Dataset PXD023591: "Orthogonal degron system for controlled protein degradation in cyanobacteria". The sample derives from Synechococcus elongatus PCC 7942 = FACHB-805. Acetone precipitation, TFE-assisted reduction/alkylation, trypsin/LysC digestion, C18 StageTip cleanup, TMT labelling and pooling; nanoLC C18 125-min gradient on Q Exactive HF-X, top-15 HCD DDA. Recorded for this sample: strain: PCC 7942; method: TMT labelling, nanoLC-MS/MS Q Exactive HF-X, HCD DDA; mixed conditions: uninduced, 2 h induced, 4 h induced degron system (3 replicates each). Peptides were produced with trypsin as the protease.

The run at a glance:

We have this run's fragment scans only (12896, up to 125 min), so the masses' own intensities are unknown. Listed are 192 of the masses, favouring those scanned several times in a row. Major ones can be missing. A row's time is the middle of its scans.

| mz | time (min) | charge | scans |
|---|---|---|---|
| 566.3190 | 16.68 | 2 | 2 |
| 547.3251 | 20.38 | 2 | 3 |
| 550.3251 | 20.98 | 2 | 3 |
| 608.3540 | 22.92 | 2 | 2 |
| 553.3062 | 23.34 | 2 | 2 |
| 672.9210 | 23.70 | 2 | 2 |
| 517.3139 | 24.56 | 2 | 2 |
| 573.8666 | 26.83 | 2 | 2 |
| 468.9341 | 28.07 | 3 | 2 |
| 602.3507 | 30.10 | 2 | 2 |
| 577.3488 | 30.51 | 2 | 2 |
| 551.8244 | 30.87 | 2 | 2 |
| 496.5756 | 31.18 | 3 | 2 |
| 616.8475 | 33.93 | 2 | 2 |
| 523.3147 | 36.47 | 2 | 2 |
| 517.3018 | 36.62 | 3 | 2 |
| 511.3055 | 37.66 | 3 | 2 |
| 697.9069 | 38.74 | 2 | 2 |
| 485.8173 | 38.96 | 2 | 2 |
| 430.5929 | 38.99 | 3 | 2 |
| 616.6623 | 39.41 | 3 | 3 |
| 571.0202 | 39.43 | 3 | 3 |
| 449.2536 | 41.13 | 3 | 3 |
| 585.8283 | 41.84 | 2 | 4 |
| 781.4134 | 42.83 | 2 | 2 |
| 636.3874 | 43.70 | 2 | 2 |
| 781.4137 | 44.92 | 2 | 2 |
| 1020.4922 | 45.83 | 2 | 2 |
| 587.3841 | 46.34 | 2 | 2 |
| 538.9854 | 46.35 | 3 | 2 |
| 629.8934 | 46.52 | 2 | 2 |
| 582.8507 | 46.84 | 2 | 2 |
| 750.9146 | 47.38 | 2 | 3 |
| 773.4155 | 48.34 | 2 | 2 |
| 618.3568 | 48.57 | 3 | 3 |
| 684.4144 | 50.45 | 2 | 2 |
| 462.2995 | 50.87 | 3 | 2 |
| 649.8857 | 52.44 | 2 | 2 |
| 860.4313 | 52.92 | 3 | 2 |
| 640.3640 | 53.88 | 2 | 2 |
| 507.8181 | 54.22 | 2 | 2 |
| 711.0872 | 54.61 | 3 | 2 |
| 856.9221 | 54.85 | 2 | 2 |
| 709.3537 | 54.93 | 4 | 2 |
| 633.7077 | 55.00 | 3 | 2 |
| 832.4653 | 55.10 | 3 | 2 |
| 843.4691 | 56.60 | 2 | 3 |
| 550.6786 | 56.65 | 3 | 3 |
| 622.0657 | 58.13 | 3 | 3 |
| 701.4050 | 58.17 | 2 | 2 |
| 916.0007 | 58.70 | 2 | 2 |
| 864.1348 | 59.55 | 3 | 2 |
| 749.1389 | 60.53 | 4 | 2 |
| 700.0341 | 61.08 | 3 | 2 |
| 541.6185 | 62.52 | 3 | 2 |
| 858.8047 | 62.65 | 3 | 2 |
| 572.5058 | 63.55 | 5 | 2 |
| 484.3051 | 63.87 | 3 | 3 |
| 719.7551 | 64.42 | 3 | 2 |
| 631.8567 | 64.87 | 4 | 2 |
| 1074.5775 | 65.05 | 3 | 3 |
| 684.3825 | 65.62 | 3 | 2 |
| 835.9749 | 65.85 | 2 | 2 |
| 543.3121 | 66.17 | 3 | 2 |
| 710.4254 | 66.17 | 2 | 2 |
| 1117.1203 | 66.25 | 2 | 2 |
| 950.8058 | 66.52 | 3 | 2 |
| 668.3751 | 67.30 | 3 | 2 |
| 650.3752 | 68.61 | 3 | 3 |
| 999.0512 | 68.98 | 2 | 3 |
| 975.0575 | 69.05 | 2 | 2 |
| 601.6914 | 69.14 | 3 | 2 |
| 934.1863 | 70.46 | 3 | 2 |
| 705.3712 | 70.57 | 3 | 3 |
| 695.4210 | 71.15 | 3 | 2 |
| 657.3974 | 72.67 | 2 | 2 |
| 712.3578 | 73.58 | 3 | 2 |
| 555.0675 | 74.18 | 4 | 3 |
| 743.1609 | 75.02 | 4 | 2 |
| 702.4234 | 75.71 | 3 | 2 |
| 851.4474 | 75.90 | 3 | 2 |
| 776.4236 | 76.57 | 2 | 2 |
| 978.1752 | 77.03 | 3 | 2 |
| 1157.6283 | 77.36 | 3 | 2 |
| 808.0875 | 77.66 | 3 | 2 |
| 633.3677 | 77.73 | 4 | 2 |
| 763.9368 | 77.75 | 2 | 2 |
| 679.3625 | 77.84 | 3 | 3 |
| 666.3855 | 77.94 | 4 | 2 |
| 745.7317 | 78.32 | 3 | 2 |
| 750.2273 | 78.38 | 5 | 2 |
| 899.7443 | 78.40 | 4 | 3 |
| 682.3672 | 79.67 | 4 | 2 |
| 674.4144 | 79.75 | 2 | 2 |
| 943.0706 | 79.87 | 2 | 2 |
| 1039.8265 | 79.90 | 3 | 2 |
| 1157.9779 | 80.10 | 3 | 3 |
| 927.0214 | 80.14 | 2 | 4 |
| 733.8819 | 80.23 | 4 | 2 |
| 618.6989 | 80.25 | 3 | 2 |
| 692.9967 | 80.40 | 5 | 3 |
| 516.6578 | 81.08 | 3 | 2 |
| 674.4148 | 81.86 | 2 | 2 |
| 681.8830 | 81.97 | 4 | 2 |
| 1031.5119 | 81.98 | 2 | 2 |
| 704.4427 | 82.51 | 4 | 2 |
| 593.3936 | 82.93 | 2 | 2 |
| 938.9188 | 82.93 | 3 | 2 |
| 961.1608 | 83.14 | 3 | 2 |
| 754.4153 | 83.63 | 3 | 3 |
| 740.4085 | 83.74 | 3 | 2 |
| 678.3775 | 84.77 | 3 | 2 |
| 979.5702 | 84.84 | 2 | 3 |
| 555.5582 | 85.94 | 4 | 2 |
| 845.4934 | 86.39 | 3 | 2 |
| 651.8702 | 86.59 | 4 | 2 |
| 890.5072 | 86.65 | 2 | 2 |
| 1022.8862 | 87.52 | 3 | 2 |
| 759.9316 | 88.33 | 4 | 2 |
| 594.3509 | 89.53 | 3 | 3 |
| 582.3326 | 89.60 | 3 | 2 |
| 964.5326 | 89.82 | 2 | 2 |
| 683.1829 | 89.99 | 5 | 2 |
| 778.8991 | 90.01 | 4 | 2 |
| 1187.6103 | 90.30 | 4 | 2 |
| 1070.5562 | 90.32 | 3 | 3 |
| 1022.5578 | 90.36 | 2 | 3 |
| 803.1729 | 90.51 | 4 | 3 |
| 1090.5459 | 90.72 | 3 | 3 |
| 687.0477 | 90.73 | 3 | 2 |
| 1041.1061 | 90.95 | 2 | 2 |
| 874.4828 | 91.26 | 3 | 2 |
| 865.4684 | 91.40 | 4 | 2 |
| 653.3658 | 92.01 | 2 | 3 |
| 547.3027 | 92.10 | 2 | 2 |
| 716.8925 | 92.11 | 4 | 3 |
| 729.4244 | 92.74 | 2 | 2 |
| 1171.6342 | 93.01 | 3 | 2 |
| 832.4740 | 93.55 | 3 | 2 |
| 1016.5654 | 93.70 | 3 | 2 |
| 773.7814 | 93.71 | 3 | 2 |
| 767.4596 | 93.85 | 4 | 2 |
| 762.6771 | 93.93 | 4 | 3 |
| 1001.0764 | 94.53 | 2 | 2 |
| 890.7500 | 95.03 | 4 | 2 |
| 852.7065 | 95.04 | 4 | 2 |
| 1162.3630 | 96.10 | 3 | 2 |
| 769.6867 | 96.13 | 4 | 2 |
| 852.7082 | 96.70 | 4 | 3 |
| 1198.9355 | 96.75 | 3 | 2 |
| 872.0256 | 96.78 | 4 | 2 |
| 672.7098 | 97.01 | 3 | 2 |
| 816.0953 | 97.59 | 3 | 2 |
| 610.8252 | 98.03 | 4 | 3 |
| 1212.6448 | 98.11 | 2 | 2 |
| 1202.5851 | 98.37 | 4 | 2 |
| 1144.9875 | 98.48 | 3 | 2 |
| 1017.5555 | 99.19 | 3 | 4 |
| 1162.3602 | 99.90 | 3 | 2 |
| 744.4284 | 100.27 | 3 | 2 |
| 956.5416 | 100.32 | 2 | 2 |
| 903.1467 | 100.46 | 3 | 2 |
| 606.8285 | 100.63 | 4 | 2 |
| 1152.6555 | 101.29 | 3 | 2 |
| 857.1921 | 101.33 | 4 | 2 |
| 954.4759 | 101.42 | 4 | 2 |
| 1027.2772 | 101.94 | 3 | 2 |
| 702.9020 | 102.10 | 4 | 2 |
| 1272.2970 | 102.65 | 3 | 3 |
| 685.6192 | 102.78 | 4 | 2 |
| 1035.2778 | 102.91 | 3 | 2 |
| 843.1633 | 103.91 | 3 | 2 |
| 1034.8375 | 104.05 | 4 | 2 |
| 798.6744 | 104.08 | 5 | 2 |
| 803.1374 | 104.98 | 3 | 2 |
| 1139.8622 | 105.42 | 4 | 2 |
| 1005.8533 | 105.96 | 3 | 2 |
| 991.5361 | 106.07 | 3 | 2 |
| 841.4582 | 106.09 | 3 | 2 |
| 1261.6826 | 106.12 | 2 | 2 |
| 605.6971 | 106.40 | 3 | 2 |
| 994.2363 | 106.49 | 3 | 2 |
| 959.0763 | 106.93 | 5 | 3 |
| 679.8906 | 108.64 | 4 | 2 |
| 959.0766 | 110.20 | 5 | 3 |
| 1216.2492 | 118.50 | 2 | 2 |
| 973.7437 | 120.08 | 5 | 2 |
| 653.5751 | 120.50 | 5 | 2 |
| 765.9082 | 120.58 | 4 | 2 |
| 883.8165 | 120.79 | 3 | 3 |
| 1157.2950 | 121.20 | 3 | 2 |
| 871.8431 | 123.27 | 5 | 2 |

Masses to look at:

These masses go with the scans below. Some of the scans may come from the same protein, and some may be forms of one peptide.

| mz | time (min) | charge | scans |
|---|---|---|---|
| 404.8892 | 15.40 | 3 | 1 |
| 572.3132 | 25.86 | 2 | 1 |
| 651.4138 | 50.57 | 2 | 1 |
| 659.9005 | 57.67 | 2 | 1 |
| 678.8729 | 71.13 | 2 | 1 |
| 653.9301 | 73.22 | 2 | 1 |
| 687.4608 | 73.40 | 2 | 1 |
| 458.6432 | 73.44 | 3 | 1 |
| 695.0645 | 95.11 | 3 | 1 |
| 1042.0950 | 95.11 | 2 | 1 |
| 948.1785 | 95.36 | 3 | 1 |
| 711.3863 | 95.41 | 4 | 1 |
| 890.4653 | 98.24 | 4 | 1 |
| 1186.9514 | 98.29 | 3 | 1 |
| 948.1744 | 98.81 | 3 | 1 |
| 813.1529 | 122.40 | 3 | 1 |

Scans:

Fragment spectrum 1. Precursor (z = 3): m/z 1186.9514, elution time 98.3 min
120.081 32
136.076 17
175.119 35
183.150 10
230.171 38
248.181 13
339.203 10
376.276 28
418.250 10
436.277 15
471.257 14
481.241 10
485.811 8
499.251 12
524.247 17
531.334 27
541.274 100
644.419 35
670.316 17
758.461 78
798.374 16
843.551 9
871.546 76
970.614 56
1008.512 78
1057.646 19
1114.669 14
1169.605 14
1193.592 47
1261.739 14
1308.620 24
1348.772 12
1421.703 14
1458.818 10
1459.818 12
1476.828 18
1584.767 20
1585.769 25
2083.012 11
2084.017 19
Proposed sequence: [TMT6plex]-STLLNLVSGFSQPTSGGVYLDGQPIQEPGPDR
Conf.: secure
From: Nitrate import ATP-binding protein NrtD (nrtD, P38046)
Peak identities:
mz,ion
541.274,y5
758.461,b5
1008.512,y9
871.546,b6
970.614,b7
1193.592,y11
230.171,cleaved tag
175.119,y1
644.419,b4
120.081,immonium F
531.334,b3
1585.769,y14+i
1308.620,y12
1584.767,y14
1057.646,b8
2084.017,y20+i
1476.828,b12
136.076,immonium Y
524.247,y5-17
670.316,y6
798.374,y7
1261.739,b10
1421.703,y13
1114.669,b9
1348.772,b11
1459.818,b12-18+i
499.251,internal-PTSGGV
2083.012,y20
418.250,b2
339.203,internal-QPI
1458.818,b12-18
843.551,a6

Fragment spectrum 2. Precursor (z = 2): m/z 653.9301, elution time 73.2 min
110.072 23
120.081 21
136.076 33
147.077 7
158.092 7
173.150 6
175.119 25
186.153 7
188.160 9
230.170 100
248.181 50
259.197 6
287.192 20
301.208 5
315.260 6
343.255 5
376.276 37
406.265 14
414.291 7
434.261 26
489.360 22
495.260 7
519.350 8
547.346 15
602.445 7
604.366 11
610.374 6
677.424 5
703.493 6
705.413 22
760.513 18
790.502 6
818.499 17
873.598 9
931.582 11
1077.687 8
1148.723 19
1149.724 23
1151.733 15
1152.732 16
Proposed sequence: [TMT6plex]-GFLGTILK[TMT6plex]
Conf.: secure
From: DUF1400 domain-containing protein (Synpcc7942_2609, Q31JY0)
Peak identities:
mz,ion
230.170,cleaved tag
376.276,y1
434.261,b2
705.413,b5
489.360,y2
120.081,immonium F
287.192,b1
760.513,y5
818.499,b6
547.346,b3
406.265,a2
604.366,b4
931.582,b7
873.598,y6
519.350,a3
602.445,y3
790.502,a6
703.493,y4
259.197,a1
677.424,a5

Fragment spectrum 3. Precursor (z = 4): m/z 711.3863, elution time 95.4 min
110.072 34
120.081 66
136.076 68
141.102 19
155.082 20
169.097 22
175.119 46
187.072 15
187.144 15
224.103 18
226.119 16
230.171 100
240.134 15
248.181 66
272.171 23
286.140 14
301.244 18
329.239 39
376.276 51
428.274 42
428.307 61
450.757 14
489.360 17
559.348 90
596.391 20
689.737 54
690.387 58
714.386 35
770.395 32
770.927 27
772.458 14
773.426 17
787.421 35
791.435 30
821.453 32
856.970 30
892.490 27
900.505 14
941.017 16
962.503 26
Proposed sequence: [TMT6plex]-VVMMTNGPAATIGEVLEIPFDRPR
Conf.: secure
From: Nitrate import ATP-binding protein NrtD (nrtD, P38046)
Peak identities:
mz,ion
230.171,cleaved tag
559.348,b3
120.081,immonium F
428.307,b2
690.387,b4
175.119,y1
428.274,y3
329.239,b1
714.386,y12(2+)
787.421,y6
821.453,y14(2+)
770.395,y6-17
791.435,b5
856.970,y15(2+)
770.927,y13(2+)
892.490,y16(2+)
962.503,b7
272.171,y2
169.097,internal-PA
155.082,internal-GP
141.102,internal-PA-28
301.244,a1
773.426,b5-18
226.119,internal-GPA
941.017,y17(2+)
187.072,internal-GE
240.134,internal-PAA
286.140,internal-GEV
450.757,y7(2+)
900.505,y7

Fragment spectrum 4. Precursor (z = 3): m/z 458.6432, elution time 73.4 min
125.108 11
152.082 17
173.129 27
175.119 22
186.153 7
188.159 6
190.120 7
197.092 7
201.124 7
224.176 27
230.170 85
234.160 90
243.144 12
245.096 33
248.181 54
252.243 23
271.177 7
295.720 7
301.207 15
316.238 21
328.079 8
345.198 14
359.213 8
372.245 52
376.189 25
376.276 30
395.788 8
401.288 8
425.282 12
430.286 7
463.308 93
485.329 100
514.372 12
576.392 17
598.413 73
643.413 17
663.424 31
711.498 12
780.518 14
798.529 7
Proposed sequence: [TMT6plex]-AAILLSLSK[TMT6plex]
Conf.: secure
From: DUF1400 domain-containing protein (Synpcc7942_2609, Q31JY0)
Peak identities:
mz,ion
485.329,b3
463.308,y2
230.170,cleaved tag
598.413,b4
372.245,b2
663.424,y4
376.276,y1
173.129,internal-LS-28
576.392,y3
301.207,b1
780.518,b6-18
711.498,b5
201.124,internal-LS
798.529,b6

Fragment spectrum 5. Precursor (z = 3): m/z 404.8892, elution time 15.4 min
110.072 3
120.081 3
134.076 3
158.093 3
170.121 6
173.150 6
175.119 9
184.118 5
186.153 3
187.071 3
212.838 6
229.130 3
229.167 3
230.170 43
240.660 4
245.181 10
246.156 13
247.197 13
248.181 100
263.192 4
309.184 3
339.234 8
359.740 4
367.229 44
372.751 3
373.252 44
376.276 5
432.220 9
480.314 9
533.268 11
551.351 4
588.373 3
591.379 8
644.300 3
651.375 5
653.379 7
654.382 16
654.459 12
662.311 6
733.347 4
Proposed sequence: [TMT6plex]-HLAETGEAR
Conf.: secure
From: DUF1400 domain-containing protein (Synpcc7942_2609, Q31JY0)
Peak identities:
mz,ion
367.229,b1
230.170,cleaved tag
246.156,y2
533.268,y5
480.314,b2
432.220,y4
175.119,y1
339.234,a1
662.311,y6
184.118,b1(2+)
240.660,b2(2+)
551.351,b3
733.347,y7
158.093,y1-17
644.300,y6-18
110.072,immonium H
229.130,y2-17

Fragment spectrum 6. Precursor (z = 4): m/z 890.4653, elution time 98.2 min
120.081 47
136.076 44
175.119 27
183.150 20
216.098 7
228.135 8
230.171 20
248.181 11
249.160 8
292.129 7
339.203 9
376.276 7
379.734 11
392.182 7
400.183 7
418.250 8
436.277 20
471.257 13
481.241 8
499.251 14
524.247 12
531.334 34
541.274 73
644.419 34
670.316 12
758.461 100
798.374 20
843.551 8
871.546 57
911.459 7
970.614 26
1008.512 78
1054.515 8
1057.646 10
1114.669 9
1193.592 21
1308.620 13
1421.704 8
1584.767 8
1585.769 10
Same neutral mass as scan 1, at another charge and at about the same time. Shared peaks include that scan's y5, y6, y7, y9, y11, y12, y13 and y14.
Proposed sequence: [TMT6plex]-STLLNLVSGFSQPTSGGVYLDGQPIQEPGPDR
Conf.: secure
From: Nitrate import ATP-binding protein NrtD (nrtD, P38046)
Peak identities:
mz,ion
758.461,b5
1008.512,y9
541.274,y5
871.546,b6
120.081,immonium F
136.076,immonium Y
531.334,b3
644.419,b4
175.119,y1
970.614,b7
1193.592,y11
230.171,cleaved tag
798.374,y7
499.251,internal-PTSGGV
1308.620,y12
670.316,y6
524.247,y5-17
1057.646,b8
1585.769,y14+i
1114.669,b9
339.203,internal-QPI
1584.767,y14
418.250,b2
228.135,internal-LN
843.551,a6
1421.704,y13
911.459,y8
392.182,internal-YLD
292.129,internal-SGF
216.098,internal-SQ
400.183,internal-PTSGG

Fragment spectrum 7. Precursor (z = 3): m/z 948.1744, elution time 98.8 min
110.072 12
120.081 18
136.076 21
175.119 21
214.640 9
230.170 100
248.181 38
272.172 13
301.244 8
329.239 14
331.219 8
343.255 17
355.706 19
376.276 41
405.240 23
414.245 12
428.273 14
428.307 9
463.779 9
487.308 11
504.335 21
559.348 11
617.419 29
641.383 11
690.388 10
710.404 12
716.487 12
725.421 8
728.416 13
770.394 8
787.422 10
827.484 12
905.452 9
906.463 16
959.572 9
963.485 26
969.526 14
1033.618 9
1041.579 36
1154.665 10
The same neutral mass as scan 3, in a different charge state, but 3 min later. The peaks in common include scan 3's b1, b2, b3, b4, y1, y2, y3 and y6.
Proposed sequence: [TMT6plex]-VVMMTNGPAATIGEVLEIPFDRPR
Conf.: probable
From: Nitrate import ATP-binding protein NrtD (nrtD, P38046)
Peak identities:
mz,ion
230.170,cleaved tag
175.119,y1
120.081,immonium F
428.273,y3
329.239,b1
969.526,y18(2+)
272.172,y2
559.348,b3
787.422,y6
690.388,b4
428.307,b2
214.640,y3(2+)
301.244,a1
770.394,y6-17

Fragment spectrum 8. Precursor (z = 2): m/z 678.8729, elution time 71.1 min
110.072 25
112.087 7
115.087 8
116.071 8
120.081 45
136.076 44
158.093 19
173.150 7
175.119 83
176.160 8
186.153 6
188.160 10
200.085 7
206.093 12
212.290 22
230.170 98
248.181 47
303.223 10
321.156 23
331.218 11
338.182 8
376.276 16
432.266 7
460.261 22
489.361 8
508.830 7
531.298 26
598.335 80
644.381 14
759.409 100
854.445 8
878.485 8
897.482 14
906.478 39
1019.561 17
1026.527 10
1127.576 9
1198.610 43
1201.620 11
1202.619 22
Proposed sequence: [TMT6plex]-TEALDFLYR
Conf.: secure
From: Nitrate import ATP-binding protein NrtD (nrtD, P38046)
Peak identities:
mz,ion
759.409,b5
230.170,cleaved tag
175.119,y1
598.335,y4
120.081,immonium F
136.076,immonium Y
906.478,b6
531.298,b3
321.156,y2-17
460.261,b2
158.093,y1-17
1019.561,b7
644.381,b4
897.482,y7
331.218,b1
1026.527,y8
303.223,a1
338.182,y2
878.485,a6
112.087,immonium R-17
432.266,a2

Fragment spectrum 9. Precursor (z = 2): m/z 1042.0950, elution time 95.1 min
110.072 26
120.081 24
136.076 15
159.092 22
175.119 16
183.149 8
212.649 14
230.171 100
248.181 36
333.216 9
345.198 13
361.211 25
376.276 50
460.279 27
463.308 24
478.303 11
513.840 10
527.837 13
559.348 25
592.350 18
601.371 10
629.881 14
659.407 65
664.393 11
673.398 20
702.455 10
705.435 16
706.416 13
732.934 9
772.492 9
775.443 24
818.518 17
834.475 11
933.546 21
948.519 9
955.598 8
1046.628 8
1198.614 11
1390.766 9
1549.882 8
Proposed sequence: [TMT6plex]-MVVFQNYSLLPWK[TMT6plex]
Conf.: secure
From: Nitrate import ATP-binding protein NrtD (nrtD, P38046)
Peak identities:
mz,ion
230.171,cleaved tag
659.407,y3
376.276,y1
460.279,b2
559.348,b3
361.211,b1
120.081,immonium F
159.092,immonium W
136.076,immonium Y
706.416,b4
834.475,b5
1198.614,b8
772.492,y4
948.519,b6
333.216,a1
Probable co-eluting peptide: [TMT6plex]-DK[TMT6plex]PVGVFGSFGWSGEAIDLLESK[TMT6plex] [z=3] - y2 463.308, y3 592.350, b2 702.455, y4 705.435, y5 818.518, y6 933.546, b5 955.598, y7 1046.628, y11 1390.766, b11 1549.882

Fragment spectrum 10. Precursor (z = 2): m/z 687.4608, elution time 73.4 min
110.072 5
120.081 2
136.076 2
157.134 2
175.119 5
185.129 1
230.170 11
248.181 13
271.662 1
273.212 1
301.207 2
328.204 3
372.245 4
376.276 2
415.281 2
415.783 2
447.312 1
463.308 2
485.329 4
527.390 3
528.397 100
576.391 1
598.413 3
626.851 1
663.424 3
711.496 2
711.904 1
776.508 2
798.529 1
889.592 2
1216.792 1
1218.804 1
Same neutral mass as scan 4, in a different charge state and at about the same time. Shared peaks include that scan's b3, b4, b5, b6, y1, y2, y3 and y4.
Proposed sequence: [TMT6plex]-AAILLSLSK[TMT6plex]
Conf.: secure
From: DUF1400 domain-containing protein (Synpcc7942_2609, Q31JY0)
Peak identities:
mz,ion
230.170,cleaved tag
372.245,b2
485.329,b3
598.413,b4
663.424,y4
376.276,y1
301.207,b1
463.308,y2
776.508,y5
889.592,y6
711.496,b5
798.529,b6
273.212,a1
576.391,y3

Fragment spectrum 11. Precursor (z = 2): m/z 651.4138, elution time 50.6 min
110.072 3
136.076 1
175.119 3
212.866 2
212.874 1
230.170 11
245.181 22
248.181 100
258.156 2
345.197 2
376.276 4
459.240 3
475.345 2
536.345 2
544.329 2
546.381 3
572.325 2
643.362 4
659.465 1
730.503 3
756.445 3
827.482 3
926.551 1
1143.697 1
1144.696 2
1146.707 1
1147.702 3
Proposed sequence: [TMT6plex]-DNIALAVK[TMT6plex]
Conf.: secure
From: Nitrate import ATP-binding protein NrtD (nrtD, P38046)
Peak identities:
mz,ion
230.170,cleaved tag
376.276,y1
643.362,b4
827.482,b6
756.445,b5
730.503,y5
546.381,y3
459.240,b2
345.197,b1
544.329,a3
572.325,b3
475.345,y2
926.551,b7
659.465,y4

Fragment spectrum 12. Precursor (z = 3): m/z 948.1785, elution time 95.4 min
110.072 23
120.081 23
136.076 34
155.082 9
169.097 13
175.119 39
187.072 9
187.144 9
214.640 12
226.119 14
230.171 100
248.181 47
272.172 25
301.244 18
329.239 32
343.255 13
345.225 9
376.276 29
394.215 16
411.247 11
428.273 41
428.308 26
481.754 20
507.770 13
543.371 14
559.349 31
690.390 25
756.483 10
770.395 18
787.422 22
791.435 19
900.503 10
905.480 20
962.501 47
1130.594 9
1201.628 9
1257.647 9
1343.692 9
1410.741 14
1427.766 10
The same neutral mass as scan 3, at another charge and at about the same time. Shared peaks include that scan's b4, b5, b7, y1, y2, y3, y6 and y7.
Proposed sequence: [TMT6plex]-VVMMTNGPAATIGEVLEIPFDRPR
Conf.: secure
From: Nitrate import ATP-binding protein NrtD (nrtD, P38046)
Peak identities:
mz,ion
230.171,cleaved tag
962.501,b7
428.273,y3
175.119,y1
329.239,b1
559.349,b3
428.308,b2
272.172,y2
690.390,b4
120.081,immonium F
787.422,y6
905.480,b6
791.435,b5
301.244,a1
770.395,y6-17
394.215,y6(2+)
1410.741,y12-17
226.119,internal-GPA
169.097,internal-PA
214.640,y3(2+)
411.247,y3-17
1427.766,y12
900.503,y7
187.072,internal-GE
155.082,internal-GP
1201.628,b10
1257.647,y23(2+)
1130.594,b9

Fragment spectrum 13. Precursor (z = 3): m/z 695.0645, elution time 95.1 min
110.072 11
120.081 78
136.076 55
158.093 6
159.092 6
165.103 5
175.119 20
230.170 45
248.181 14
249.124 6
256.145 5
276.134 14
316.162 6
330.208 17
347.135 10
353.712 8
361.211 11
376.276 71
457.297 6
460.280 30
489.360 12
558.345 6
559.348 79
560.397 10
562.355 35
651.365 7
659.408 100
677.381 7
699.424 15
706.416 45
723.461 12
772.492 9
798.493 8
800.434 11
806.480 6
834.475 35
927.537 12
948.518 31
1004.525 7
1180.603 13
The same neutral mass as scan 9, at another charge and at about the same time. The peaks in common include that scan's b2, b3, b4, b5, b6, y1, y3 and y4.
Proposed sequence: [TMT6plex]-MVVFQNYSLLPWK[TMT6plex]
Conf.: secure
From: Nitrate import ATP-binding protein NrtD (nrtD, P38046)
Peak identities:
mz,ion
659.408,y3
559.348,b3
120.081,immonium F
376.276,y1
136.076,immonium Y
230.170,cleaved tag
706.416,b4
562.355,y2
834.475,b5
948.518,b6
460.280,b2
330.208,y3(2+)
276.134,internal-FQ
1180.603,b8-18
361.211,b1
772.492,y4
159.092,immonium W
806.480,a5

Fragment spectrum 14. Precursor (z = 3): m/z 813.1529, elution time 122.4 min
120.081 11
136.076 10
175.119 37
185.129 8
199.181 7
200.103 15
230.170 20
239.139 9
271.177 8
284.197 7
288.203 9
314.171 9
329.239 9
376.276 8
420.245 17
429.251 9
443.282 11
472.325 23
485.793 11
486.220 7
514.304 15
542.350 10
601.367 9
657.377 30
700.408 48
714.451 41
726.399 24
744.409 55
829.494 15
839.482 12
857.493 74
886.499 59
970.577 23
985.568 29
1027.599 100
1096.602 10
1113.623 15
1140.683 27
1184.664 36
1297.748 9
Proposed sequence: [TMT6plex]-VNVDSLLGLIAQVGDLEALIR
Conf.: probable
From: DUF1400 domain-containing protein (Synpcc7942_2609, Q31JY0)
Peak identities:
mz,ion
1027.599,b8
857.493,b6
886.499,y8
744.409,b5
714.451,y6
175.119,y1
1184.664,y11
657.377,b4
985.568,y9
1140.683,b9
726.399,b5-18
472.325,y4
970.577,b7
230.170,cleaved tag
1113.623,y10
829.494,a6
200.103,internal-AQ
839.482,b6-18
443.282,b2
542.350,b3
1096.602,y10-17
1297.748,y12
329.239,b1
601.367,y5
288.203,y2
314.171,internal-LEA
185.129,internal-IA
271.177,y2-17
284.197,internal-LLG

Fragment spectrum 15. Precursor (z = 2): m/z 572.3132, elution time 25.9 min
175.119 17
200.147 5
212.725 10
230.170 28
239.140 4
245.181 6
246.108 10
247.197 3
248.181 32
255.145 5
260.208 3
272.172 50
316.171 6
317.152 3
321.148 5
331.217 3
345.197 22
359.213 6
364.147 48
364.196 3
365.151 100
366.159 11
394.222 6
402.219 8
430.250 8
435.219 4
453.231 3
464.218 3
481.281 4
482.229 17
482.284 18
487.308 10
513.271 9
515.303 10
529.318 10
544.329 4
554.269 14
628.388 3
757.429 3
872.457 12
Proposed sequence: [TMT6plex]-EAVVEDPR
Conf.: secure
From: Nitrate import ATP-binding protein NrtD (nrtD, P38046)
Peak identities:
mz,ion
272.172,y2
230.170,cleaved tag
175.119,y1
872.457,b6
529.318,b3
430.250,b2
359.213,b1
255.145,y2-17
628.388,b4
331.217,a1
757.429,b5

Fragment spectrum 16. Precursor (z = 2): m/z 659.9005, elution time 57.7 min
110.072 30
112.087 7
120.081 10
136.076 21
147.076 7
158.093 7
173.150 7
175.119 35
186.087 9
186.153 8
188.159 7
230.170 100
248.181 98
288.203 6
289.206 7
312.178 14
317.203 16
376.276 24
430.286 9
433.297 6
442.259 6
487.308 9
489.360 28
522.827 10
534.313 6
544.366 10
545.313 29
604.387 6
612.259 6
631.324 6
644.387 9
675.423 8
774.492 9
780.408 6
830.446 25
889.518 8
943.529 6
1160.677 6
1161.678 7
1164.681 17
Proposed sequence: [TMT6plex]-SIDVADLK[TMT6plex]
Conf.: secure
From: DUF1400 domain-containing protein (Synpcc7942_2609, Q31JY0)
Peak identities:
mz,ion
230.170,cleaved tag
545.313,b3
489.360,y2
830.446,b6
376.276,y1
317.203,b1
644.387,b4
430.286,b2
774.492,y5
675.423,y4
889.518,y6
289.206,a1
943.529,b7
604.387,y3

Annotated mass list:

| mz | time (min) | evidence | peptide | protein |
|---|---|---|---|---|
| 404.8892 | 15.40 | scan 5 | [TMT6plex]-HLAETGEAR | DUF1400 domain-containing protein (Q31JY0) |
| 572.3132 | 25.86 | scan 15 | [TMT6plex]-EAVVEDPR | nrtD |
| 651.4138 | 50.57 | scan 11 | [TMT6plex]-DNIALAVK[TMT6plex] | nrtD |
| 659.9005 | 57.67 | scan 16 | [TMT6plex]-SIDVADLK[TMT6plex] | DUF1400 domain-containing protein (Q31JY0) |
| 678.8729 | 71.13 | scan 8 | [TMT6plex]-TEALDFLYR | nrtD |
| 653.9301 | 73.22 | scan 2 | [TMT6plex]-GFLGTILK[TMT6plex] | DUF1400 domain-containing protein (Q31JY0) |
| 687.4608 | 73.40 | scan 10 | [TMT6plex]-AAILLSLSK[TMT6plex] | DUF1400 domain-containing protein (Q31JY0) |
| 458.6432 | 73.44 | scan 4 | [TMT6plex]-AAILLSLSK[TMT6plex] | DUF1400 domain-containing protein (Q31JY0) |
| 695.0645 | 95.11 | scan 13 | [TMT6plex]-MVVFQNYSLLPWK[TMT6plex] | nrtD |
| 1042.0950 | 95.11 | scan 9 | [TMT6plex]-MVVFQNYSLLPWK[TMT6plex] | nrtD |
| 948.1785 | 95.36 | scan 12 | [TMT6plex]-VVMMTNGPAATIGEVLEIPFDRPR | nrtD |
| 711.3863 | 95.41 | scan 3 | [TMT6plex]-VVMMTNGPAATIGEVLEIPFDRPR | nrtD |
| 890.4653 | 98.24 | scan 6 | [TMT6plex]-STLLNLVSGFSQPTSGGVYLDGQPIQEPGPDR | nrtD |
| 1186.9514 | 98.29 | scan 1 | [TMT6plex]-STLLNLVSGFSQPTSGGVYLDGQPIQEPGPDR | nrtD |
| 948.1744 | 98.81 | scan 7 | [TMT6plex]-VVMMTNGPAATIGEVLEIPFDRPR | nrtD |
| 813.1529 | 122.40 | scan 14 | [TMT6plex]-VNVDSLLGLIAQVGDLEALIR | DUF1400 domain-containing protein (Q31JY0) |

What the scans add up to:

- Scans 1, 3, 6, 7, 8, 9, 11, 12, 13 and 15: 6 peptides of Nitrate import ATP-binding protein NrtD (nrtD, P38046). These scans cover residues 60-104, 108-115, 220-243, 246-253 and 259-267 of its 274 residues.
- Scans 2, 4, 5, 10, 14 and 16: 5 peptides of DUF1400 domain-containing protein (Synpcc7942_2609, Q31JY0). These scans cover residues 38-62, 121-129 and 148-168 of its 176 residues.